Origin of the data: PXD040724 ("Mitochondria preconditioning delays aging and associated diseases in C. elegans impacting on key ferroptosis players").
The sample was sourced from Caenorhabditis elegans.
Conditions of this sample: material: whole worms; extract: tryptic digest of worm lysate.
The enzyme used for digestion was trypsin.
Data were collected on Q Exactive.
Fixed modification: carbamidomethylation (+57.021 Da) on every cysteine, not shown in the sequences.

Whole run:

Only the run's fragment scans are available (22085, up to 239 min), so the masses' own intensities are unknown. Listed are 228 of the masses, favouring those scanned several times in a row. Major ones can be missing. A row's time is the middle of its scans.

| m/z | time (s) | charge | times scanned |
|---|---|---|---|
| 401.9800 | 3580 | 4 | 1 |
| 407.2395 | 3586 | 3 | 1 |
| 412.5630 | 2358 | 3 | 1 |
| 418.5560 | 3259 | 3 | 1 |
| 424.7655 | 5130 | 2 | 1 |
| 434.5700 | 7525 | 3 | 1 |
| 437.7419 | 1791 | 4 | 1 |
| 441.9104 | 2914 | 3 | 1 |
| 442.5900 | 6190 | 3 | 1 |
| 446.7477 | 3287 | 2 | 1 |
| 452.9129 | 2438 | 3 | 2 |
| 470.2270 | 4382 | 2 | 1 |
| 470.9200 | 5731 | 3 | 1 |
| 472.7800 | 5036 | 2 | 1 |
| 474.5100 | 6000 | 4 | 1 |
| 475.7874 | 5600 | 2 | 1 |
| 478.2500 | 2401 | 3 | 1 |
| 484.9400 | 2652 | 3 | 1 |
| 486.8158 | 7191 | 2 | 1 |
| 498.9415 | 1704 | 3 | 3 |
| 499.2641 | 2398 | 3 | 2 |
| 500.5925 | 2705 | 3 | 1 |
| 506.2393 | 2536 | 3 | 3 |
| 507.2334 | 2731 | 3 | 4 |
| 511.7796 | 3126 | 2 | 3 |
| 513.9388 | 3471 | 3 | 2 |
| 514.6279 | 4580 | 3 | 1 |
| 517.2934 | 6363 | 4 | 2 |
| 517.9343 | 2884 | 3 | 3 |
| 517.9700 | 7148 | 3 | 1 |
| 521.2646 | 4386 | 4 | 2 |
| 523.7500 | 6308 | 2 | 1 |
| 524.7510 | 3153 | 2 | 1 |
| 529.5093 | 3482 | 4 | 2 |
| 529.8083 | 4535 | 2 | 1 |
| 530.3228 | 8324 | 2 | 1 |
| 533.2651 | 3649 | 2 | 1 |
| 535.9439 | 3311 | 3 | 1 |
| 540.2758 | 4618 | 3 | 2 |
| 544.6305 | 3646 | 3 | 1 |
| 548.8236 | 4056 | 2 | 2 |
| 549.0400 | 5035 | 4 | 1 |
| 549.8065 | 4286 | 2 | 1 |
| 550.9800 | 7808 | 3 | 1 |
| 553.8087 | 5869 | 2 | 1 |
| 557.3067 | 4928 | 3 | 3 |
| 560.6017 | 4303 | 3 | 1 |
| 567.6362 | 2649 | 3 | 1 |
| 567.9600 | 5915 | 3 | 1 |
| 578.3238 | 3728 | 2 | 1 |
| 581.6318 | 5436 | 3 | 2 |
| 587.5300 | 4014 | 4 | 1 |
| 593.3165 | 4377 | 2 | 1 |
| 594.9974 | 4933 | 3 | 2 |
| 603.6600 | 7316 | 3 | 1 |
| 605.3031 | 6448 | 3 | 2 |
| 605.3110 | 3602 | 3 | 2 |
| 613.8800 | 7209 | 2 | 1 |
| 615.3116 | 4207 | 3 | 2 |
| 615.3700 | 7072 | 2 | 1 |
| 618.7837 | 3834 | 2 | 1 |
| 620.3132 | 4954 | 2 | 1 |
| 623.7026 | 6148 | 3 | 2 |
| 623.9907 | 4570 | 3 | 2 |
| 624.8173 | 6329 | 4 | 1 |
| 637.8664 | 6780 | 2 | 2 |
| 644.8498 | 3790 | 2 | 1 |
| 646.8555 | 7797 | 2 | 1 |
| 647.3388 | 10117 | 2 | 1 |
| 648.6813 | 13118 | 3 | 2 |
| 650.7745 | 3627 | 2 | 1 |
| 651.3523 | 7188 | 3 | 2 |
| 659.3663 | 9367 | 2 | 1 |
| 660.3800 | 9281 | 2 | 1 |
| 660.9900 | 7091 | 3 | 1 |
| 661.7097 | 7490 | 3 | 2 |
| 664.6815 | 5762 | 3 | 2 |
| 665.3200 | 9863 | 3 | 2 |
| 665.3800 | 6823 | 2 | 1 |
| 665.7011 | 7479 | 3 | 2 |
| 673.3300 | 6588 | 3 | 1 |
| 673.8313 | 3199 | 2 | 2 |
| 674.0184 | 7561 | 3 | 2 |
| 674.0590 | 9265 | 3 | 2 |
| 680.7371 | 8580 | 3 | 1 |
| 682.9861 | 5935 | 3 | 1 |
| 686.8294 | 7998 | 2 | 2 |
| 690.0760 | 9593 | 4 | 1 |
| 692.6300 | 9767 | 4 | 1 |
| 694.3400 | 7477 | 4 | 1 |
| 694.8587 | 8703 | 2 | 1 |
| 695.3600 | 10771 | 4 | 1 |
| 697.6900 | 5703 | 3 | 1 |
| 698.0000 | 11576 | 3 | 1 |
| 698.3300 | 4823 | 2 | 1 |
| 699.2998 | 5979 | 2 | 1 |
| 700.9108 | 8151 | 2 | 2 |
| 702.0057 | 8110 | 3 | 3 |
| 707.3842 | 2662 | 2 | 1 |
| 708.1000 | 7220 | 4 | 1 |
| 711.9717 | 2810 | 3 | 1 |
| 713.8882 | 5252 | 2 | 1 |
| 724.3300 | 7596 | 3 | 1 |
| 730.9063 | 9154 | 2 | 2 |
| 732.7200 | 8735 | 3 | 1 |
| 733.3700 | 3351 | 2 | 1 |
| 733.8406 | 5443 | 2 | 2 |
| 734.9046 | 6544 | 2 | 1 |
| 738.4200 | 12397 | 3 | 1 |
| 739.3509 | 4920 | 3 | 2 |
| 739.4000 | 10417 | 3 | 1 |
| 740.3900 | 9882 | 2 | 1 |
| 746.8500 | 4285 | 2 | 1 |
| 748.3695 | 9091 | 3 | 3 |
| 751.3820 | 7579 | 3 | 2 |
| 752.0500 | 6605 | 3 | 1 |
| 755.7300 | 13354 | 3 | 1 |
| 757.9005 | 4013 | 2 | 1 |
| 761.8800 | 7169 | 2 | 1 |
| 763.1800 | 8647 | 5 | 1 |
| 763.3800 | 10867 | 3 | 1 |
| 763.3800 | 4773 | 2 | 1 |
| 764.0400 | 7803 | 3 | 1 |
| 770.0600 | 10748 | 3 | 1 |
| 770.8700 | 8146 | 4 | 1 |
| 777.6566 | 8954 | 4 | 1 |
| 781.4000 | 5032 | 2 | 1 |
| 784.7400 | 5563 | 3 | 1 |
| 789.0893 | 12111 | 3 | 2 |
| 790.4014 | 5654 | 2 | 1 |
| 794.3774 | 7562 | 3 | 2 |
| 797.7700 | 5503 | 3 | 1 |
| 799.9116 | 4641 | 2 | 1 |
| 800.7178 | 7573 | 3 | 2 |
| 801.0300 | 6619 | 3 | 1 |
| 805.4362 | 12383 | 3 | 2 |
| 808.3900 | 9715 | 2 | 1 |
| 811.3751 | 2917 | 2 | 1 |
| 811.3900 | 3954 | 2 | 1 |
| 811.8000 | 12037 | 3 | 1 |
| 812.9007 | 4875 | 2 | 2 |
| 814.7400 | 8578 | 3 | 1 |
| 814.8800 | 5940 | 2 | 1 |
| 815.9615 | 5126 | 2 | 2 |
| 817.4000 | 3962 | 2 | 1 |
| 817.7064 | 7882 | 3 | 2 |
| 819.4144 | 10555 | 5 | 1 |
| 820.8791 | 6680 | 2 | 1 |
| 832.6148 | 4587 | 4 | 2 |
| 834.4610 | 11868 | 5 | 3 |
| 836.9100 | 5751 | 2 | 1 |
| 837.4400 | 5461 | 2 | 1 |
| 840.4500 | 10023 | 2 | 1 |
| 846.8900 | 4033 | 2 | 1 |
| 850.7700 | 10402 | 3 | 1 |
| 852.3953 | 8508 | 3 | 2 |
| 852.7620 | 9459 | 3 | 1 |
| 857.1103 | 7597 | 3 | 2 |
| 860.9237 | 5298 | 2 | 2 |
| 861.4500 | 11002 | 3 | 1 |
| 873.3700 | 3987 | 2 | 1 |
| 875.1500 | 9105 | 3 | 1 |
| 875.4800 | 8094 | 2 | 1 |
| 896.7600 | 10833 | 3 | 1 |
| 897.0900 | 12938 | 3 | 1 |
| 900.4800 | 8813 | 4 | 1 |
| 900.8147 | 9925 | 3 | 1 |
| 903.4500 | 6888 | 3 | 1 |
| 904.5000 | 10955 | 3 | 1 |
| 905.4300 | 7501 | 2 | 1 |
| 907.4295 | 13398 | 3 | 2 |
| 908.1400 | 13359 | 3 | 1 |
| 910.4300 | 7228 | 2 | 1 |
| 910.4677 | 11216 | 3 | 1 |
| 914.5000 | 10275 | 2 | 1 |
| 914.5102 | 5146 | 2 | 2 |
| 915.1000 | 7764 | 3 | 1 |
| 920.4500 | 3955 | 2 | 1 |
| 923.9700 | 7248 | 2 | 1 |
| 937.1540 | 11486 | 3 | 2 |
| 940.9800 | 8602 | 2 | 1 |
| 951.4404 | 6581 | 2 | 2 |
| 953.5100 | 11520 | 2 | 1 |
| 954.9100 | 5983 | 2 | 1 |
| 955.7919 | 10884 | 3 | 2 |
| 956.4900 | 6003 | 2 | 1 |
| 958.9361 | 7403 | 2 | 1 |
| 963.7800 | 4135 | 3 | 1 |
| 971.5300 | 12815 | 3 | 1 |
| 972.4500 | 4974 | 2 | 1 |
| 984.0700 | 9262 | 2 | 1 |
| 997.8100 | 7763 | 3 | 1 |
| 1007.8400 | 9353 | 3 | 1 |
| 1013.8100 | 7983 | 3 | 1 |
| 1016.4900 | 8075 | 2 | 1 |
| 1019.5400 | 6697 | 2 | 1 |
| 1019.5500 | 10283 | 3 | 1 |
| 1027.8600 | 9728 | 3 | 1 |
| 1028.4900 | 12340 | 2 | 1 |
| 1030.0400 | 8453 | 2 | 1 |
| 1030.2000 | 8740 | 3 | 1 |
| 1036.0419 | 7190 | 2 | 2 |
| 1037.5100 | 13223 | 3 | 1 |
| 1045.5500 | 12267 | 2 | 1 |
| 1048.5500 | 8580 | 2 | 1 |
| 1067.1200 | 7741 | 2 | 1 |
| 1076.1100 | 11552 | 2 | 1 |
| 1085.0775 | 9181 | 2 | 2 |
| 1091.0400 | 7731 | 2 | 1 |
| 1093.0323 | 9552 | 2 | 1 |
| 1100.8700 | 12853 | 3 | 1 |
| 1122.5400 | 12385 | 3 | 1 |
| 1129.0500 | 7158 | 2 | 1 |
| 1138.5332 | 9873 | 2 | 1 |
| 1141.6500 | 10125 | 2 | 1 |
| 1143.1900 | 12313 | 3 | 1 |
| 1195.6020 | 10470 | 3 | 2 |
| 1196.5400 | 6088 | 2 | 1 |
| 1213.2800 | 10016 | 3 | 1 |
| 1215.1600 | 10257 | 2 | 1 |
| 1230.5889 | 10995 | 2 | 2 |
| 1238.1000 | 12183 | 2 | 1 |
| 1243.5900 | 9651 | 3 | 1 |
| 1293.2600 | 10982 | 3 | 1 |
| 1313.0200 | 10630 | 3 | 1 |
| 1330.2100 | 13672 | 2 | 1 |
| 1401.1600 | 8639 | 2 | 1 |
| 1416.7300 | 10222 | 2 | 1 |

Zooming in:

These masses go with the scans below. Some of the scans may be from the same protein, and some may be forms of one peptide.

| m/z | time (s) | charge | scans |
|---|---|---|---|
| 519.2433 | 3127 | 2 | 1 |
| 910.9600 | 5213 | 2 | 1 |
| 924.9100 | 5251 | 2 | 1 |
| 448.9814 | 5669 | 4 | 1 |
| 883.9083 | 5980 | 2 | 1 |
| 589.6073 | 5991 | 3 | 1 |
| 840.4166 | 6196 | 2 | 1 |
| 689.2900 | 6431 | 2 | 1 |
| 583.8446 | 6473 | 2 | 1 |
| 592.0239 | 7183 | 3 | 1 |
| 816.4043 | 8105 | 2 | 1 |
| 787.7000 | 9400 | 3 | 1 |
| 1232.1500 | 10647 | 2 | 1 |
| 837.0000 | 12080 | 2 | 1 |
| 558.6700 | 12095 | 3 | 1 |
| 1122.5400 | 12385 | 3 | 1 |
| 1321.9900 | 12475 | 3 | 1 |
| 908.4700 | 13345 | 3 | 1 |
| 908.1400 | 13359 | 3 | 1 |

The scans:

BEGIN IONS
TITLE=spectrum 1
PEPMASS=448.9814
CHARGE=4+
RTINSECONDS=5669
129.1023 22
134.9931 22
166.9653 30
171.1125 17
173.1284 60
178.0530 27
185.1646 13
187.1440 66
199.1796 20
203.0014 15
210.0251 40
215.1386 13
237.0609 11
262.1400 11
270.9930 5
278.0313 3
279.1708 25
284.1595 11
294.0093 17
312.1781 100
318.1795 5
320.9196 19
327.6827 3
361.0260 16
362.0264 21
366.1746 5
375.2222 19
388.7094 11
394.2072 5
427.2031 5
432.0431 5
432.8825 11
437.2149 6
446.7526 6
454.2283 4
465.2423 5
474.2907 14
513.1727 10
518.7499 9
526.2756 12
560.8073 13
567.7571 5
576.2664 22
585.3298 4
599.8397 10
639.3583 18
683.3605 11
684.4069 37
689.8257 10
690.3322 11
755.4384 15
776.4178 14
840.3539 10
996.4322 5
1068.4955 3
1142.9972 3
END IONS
Match: TLSLAGVDEMHLVDHR
Confidence: 99%
Peak assignments: 187.14 [a2]; 215.14 [b2]; 284.16 [b3-H2O]; 312.18 [y2]; 388.71 [y6++]; 427.20 [y3]; 454.23 [y7++]; 465.24 [int(HLVD)]; 513.17 [int(DEMH)]; 518.75 [y8++]; 526.28 [y4]; 567.76 [y9-NH3++]; 576.27 [y9++]; 639.36 [y5]; 689.83 [y12++]; 690.33 [y12++ iso1]; 776.42 [y6]

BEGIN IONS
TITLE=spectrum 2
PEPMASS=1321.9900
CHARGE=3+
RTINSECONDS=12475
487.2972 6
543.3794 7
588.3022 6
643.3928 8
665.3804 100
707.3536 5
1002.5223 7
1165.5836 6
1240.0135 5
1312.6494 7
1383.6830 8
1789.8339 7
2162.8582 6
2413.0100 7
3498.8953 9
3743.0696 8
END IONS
Match: ITQSLIVSPYVIDSWVNVCN(+0.98)GYAAFYGCLGQAQIR
Confidence: 55%
Peak assignments: 487.30 [y4]; 588.30 [int(PYVID)]; 1002.52 [y9]; 1165.58 [y10]; 1312.65 [y11]; 1383.68 [y12]; 1789.83 [y16]

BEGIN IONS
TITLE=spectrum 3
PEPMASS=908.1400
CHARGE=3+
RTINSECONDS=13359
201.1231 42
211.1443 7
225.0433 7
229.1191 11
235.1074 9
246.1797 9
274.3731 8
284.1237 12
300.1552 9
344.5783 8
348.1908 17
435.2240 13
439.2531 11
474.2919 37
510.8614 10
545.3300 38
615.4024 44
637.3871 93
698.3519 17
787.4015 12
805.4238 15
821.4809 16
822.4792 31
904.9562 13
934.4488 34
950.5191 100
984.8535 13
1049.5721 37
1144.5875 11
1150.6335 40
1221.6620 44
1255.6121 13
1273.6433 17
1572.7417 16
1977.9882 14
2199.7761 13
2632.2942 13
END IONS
Match: SLFSPTATEPIEVEATVEYLADLVK
Confidence: 99%
Peak assignments: 201.12 [b2]; 211.14 [int(PI)]; 229.12 [int(EV)]; 235.11 [int(FS)]; 246.18 [y2]; 300.16 [int(VEA)]; 348.19 [b3]; 435.22 [b4]; 439.25 [int(PIEV)]; 474.29 [y4]; 545.33 [y5]; 787.40 [b8-H2O]; 821.48 [y7]; 934.45 [b9]; 950.52 [y8]; 1144.59 [b11]; 1150.63 [y10]; 1221.66 [y11]; 1255.61 [b12-H2O]; 1273.64 [b12]

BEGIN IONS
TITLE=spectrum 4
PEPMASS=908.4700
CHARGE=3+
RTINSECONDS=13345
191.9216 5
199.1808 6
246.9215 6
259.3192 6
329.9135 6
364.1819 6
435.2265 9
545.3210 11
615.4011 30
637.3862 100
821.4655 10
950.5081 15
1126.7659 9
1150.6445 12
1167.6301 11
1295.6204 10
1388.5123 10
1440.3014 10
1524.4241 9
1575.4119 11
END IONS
Match: SLFSPTATEPIEVEATVEYLADLVK via the M+1 peak
Confidence: 60%
Peak assignments: 435.23 [b4]; 545.32 [y5]; 821.47 [y7]; 950.51 [y8]; 1150.64 [y10]

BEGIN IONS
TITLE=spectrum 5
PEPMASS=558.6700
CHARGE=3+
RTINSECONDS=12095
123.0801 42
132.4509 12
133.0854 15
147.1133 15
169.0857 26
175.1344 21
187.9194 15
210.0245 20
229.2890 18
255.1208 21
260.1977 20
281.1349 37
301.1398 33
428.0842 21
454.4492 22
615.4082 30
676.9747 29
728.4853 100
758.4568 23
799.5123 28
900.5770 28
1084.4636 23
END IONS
Match: QFVVEGLTALEILLK via the M+1 peak
Confidence: 90%
Peak assignments: 147.11 [y1]; 260.20 [y2]; 615.41 [y5]; 728.49 [y6]; 900.58 [y8]

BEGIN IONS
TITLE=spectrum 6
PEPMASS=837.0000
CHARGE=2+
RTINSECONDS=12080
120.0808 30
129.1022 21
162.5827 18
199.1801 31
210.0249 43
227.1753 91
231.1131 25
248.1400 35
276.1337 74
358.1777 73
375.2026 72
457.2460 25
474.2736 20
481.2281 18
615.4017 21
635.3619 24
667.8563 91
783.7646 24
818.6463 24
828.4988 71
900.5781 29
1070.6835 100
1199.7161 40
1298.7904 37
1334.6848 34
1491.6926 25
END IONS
Match: QFVVEGLTALEILLK
Confidence: 90%
Peak assignments: 120.08 [Imm-F]; 129.10 [y1-H2O]; 199.18 [int(IL-CO)]; 227.18 [int(IL)]; 248.14 [a2]; 276.13 [b2]; 358.18 [b3-NH3]; 375.20 [b3]; 457.25 [b4-NH3]; 474.27 [b4]; 615.40 [y5]; 900.58 [y8]; 1070.68 [y10]; 1199.72 [y11]; 1298.79 [y12]

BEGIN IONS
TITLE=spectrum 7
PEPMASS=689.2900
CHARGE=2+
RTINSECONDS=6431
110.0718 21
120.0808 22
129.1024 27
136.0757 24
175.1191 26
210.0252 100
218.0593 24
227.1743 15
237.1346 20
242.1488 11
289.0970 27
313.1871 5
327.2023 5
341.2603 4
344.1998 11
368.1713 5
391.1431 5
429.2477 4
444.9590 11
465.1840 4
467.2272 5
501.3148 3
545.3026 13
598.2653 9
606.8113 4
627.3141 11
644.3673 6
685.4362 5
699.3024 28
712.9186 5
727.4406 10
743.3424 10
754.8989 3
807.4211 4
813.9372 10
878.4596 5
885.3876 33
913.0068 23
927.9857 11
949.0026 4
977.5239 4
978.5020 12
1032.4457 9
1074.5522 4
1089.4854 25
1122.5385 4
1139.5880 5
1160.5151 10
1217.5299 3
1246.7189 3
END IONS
Match: CGAGFWTMYER
Confidence: 99%
Peak assignments: 120.08 [Imm-F]; 136.08 [Imm-Y]; 175.12 [y1]; 218.06 [b2]; 289.10 [b3]; 467.23 [y3]; 598.27 [y4]; 699.30 [y5]; 885.39 [y6]; 1032.45 [y7]; 1089.49 [y8]; 1160.52 [y9]; 1217.53 [y10]

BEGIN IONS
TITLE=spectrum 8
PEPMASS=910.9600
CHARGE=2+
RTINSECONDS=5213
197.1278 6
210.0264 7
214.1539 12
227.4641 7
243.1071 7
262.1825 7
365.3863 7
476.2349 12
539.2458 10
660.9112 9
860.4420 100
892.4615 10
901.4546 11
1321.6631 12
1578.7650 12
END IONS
Match: QIEQGGFTVPSTVAEEK via the M+1 peak
Confidence: 90%
Peak assignments: 197.13 [int(VP)]; 214.15 [a2]; 243.11 [int(QGG)]; 476.23 [y4]; 539.25 [b5-NH3]; 860.44 [y8]; 901.45 [precursor-H2O++]; 1321.66 [y13]; 1578.77 [y15]

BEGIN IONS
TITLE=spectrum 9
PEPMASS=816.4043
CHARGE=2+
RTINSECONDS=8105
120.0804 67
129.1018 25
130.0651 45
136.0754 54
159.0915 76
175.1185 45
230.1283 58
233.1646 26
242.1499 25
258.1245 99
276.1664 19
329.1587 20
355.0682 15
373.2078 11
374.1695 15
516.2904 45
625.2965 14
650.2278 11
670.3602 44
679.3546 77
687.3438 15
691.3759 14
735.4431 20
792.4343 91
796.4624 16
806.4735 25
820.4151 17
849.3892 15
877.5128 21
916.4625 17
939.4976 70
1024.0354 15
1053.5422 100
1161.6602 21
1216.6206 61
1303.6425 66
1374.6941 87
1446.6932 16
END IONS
Match: WAASYNFLYNLNR
Confidence: 99%
Peak assignments: 120.08 [Imm-F]; 136.08 [Imm-Y]; 159.09 [Imm-W]; 175.12 [y1]; 230.13 [a2]; 258.12 [b2]; 329.16 [b3]; 516.29 [y4]; 679.35 [y5]; 792.43 [y6]; 939.50 [y7]; 1053.54 [y8]; 1216.62 [y9]; 1303.64 [y10]; 1374.69 [y11]

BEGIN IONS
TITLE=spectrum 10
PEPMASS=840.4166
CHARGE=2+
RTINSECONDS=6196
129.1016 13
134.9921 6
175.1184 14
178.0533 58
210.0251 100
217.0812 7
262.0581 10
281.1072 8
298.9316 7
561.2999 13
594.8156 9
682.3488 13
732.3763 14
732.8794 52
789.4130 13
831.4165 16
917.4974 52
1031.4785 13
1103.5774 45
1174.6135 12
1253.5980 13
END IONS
Match: TDTTSAWKDLASLDR
Confidence: 99%
Peak assignments: 175.12 [y1]; 217.08 [b2]; 561.30 [y5]; 732.38 [y13++]; 789.41 [y7]; 831.42 [precursor-H2O++]; 917.50 [y8]; 1103.58 [y9]; 1174.61 [y10]

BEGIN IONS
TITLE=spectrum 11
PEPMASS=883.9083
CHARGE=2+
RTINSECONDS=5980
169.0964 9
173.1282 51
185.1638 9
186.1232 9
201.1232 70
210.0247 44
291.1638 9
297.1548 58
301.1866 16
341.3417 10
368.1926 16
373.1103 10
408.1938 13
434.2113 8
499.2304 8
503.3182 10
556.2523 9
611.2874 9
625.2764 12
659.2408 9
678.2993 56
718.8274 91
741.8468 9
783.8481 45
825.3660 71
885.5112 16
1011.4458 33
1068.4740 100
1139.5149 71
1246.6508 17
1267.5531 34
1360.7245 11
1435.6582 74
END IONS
Match: TVMPAQAGWFGCQSAR
Confidence: 99%
Peak assignments: 169.10 [int(PA)]; 173.13 [a2]; 201.12 [b2]; 297.15 [int(PAQ)]; 368.19 [int(PAQA)]; 611.29 [b6-NH3]; 625.28 [y11-H2O++]; 678.30 [y6]; 783.85 [y14++]; 825.37 [y7]; 1011.45 [y8]; 1068.47 [y9]; 1139.51 [y10]; 1267.55 [y11]; 1435.66 [y13]

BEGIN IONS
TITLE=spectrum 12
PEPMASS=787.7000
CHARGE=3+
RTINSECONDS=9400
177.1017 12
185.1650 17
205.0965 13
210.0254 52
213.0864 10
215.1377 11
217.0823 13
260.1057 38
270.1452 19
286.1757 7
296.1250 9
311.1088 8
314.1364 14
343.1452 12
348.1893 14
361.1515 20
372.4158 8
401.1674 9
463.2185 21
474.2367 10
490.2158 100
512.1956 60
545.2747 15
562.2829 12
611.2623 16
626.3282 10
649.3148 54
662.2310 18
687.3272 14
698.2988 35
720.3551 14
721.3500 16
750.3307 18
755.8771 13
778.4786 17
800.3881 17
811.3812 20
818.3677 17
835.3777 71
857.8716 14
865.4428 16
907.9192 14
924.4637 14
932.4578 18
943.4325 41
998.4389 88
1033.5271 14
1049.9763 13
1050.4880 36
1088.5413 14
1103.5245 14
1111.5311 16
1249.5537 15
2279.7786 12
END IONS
Match: LVDTEEIGMN(+0.98)FLYDASVDNSK
Confidence: 45%
Not ruled out: LVDTEEIGMNFLYDASVDNSK via the M+1 peak - 45%
The extra dalton could be deamidation or an isotope peak.
Peak assignments (best match): 185.17 [a2]; 348.19 [y3]; 463.22 [y4]; 562.28 [y5]; 649.31 [y6]; 687.33 [b6]; 720.36 [y7]; 818.37 [y8-NH3]; 835.38 [y8]; 998.44 [y9]; 1111.53 [y10]

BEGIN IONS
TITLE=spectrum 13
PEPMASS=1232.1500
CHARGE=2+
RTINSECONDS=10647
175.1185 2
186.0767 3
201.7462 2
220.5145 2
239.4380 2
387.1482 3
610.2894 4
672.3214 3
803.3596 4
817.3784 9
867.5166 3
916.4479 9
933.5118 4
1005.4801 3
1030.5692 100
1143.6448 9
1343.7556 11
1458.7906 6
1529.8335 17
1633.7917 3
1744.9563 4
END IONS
Match: YAVGDDVTIADLSIPPLIYSANR
Confidence: 90%
Peak assignments: 175.12 [y1]; 387.15 [int(VGDD)]; 610.29 [y5]; 803.36 [b8-H2O]; 916.45 [b9-H2O]; 933.51 [y8]; 1005.48 [b10]; 1030.57 [y9]; 1143.64 [y10]; 1343.76 [y12]; 1458.79 [y13]; 1529.83 [y14]

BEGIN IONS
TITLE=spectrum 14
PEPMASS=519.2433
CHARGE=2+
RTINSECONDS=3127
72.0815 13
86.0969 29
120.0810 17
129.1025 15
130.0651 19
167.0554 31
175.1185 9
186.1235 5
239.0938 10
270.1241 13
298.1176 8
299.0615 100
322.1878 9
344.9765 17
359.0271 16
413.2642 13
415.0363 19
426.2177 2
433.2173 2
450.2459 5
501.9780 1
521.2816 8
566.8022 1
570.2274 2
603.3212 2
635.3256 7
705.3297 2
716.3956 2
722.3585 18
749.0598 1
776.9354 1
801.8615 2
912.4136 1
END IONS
Match: EWSNAQFR
Confidence: 99%
Peak assignments: 120.08 [Imm-F]; 175.12 [y1]; 298.12 [b2-H2O]; 322.19 [y2]; 433.22 [y3-NH3]; 450.25 [y3]; 521.28 [y4]; 570.23 [b5-H2O]; 635.33 [y5]; 705.33 [y6-NH3]; 722.36 [y6]

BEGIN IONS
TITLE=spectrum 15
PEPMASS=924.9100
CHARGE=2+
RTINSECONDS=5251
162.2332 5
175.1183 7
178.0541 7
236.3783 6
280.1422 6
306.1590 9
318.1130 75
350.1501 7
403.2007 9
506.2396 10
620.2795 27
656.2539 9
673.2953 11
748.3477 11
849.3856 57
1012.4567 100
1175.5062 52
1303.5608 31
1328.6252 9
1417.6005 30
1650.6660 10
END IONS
Match: MADLNQYYTQNAEMR via the M+1 peak
Confidence: 90%
Peak assignments: 175.12 [y1]; 306.16 [y2]; 318.11 [b3]; 506.24 [y4]; 620.28 [y5]; 673.30 [b6]; 748.35 [y6]; 849.39 [y7]; 1012.46 [y8]; 1175.51 [y9]; 1303.56 [y10]; 1417.60 [y11]

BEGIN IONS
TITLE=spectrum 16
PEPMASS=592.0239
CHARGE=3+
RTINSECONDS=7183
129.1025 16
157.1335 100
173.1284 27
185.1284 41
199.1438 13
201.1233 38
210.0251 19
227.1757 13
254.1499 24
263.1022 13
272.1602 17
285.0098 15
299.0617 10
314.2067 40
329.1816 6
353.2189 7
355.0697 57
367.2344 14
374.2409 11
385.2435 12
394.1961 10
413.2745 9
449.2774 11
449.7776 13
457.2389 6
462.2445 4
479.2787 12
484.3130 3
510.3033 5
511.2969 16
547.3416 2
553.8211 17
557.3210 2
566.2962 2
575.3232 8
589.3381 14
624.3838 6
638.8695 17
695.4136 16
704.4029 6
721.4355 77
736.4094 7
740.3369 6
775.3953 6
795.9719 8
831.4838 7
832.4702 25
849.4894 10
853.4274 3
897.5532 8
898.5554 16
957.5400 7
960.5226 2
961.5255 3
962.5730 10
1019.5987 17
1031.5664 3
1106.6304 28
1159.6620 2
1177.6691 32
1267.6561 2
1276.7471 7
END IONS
Match: AISLLVASGIQPLHNLK
Confidence: 99%
Peak assignments: 129.10 [y1-H2O]; 157.13 [a2]; 173.13 [int(IS-CO)]; 185.13 [b2]; 201.12 [int(IS)]; 227.18 [int(LL)]; 254.15 [b3-H2O]; 272.16 [b3]; 314.21 [int(ISL)]; 329.18 [int(ASGI)]; 367.23 [b4-H2O]; 374.24 [y3]; 385.24 [b4]; 413.27 [int(SLLV)]; 462.24 [int(PLHN)]; 510.30 [y9++]; 511.30 [y4]; 553.82 [y10++]; 589.34 [y11++]; 624.38 [y5]; 638.87 [y12++]; 695.41 [y13++]; 704.40 [y6-NH3]; 721.44 [y6]; 832.47 [y7-NH3]; 849.49 [y7]; 962.57 [y8]; 1019.60 [y9]; 1106.63 [y10]; 1159.66 [y11-H2O]; 1177.67 [y11]; 1276.75 [y12]

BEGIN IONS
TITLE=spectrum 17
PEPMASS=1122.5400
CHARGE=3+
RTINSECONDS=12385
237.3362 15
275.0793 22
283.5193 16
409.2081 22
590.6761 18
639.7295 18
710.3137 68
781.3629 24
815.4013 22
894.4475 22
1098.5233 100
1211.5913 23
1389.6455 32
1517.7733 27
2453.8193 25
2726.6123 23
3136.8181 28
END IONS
Match: NCLGTVGLVGSGLDLNTAYAYQGFLADWDFK
Confidence: 90%
Peak assignments: 275.08 [b2]; 409.21 [y3]; 710.31 [y5]; 781.36 [y6]; 815.40 [b8]; 894.45 [y7]; 1098.52 [y9]; 1211.59 [b13-NH3]; 1389.65 [y11]

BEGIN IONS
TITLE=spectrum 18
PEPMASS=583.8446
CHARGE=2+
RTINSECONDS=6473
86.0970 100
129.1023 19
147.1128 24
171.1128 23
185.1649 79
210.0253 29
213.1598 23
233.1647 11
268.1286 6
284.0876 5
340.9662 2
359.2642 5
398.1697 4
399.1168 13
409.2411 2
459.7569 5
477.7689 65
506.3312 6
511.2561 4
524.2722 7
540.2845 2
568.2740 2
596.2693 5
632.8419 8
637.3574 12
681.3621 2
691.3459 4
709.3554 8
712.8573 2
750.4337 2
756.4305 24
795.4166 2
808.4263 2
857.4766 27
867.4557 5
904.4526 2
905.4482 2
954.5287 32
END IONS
Match: IVPTSYFLVK
Confidence: 99%
Peak assignments: 86.10 [Imm-L/I]; 129.10 [y1-H2O]; 147.11 [y1]; 185.16 [a2]; 213.16 [b2]; 359.26 [y3]; 398.17 [int(SYF)]; 477.77 [y8++]; 506.33 [y4]; 511.26 [int(SYFL)]; 596.27 [int(PTSYF)]; 709.36 [int(PTSYFL)]; 756.43 [y6]; 808.43 [b7]; 857.48 [y7]; 954.53 [y8]

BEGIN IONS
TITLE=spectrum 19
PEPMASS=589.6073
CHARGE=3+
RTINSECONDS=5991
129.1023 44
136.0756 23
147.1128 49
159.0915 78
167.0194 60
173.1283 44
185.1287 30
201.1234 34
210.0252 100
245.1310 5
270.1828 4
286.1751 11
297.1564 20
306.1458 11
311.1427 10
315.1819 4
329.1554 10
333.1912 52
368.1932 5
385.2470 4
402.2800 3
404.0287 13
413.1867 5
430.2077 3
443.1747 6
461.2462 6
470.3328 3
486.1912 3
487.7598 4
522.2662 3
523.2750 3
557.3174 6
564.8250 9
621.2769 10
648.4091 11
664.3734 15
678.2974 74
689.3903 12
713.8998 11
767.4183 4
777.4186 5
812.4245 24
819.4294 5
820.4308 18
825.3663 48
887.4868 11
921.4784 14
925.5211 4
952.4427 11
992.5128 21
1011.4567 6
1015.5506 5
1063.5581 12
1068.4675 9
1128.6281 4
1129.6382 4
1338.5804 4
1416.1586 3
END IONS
The same neutral mass as scan 11, in a different charge state and at about the same time. Recurring here: that scan's b2, y6, y7 and y9.
Match: TVMPAQAGWFGCQSAR
Confidence: 99%
Peak assignments: 159.09 [Imm-W]; 173.13 [a2]; 201.12 [b2]; 297.16 [int(PAQ)]; 311.14 [y5++]; 333.19 [y3]; 368.19 [int(PAQA)]; 413.19 [y7++]; 461.25 [y4]; 621.28 [y5]; 678.30 [y6]; 825.37 [y7]; 1068.47 [y9]

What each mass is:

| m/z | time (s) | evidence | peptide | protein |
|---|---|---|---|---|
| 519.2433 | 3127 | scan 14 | EWSNAQFR | nspg-10 |
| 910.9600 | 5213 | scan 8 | QIEQGGFTVPSTVAEEK via the M+1 peak | - |
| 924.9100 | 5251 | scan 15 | MADLNQYYTQNAEMR via the M+1 peak | - |
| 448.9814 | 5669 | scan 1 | TLSLAGVDEMHLVDHR | aos-1 |
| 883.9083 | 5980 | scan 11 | TVMPAQAGWFGCQSAR | nspg-10 |
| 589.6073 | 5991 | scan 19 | TVMPAQAGWFGCQSAR | nspg-10 |
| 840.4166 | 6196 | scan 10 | TDTTSAWKDLASLDR | nspg-10 |
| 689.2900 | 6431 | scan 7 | CGAGFWTMYER | nspg-10 |
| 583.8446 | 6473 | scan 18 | IVPTSYFLVK | aos-1 |
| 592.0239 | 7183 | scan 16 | AISLLVASGIQPLHNLK | gst-42 |
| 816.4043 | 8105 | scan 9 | WAASYNFLYNLNR | aos-1 |
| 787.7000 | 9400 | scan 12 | LVDTEEIGMN(+0.98)FLYDASVDNSK (uncertain) | aos-1 |
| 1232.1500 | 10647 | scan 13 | YAVGDDVTIADLSIPPLIYSANR | gst-42 |
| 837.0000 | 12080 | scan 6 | QFVVEGLTALEILLK | gst-42 |
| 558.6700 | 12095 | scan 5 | QFVVEGLTALEILLK via the M+1 peak | gst-42 |
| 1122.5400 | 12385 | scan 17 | NCLGTVGLVGSGLDLNTAYAYQGFLADWDFK | nspg-10 |
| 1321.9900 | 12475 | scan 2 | ITQSLIVSPYVIDSWVNVCN(+0.98)GYAAFYGCLGQAQIR (uncertain) | nspg-10, if the peptide is right |
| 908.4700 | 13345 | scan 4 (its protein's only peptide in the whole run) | SLFSPTATEPIEVEATVEYLADLVK via the M+1 peak (uncertain) | gld-1, if the peptide is right (rests on one peptide) |
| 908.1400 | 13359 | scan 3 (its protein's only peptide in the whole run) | SLFSPTATEPIEVEATVEYLADLVK | gld-1 (rests on one peptide) |

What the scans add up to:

- Scans 1, 9, 12 and 18: 4 peptides of SUMO-activating enzyme subunit aos-1 (aos-1, Q17820). These scans cover residues 46-82, 86-98 and 232-241 of its 343 residues.
- Scans 5, 6, 13 and 16: 3 peptides of Probable maleylacetoacetate isomerase (gst-42, Q18938). These scans cover residues 98-114, 133-147 and 153-175 of its 214 residues.
- Scans 7, 10, 11, 14, 17 and 19: 5 peptides of Secreted protein (nspg-10, Q19591). These scans cover residues 41-55, 91-132 and 190-213 of its 266 residues. Scan 2 may belong here too.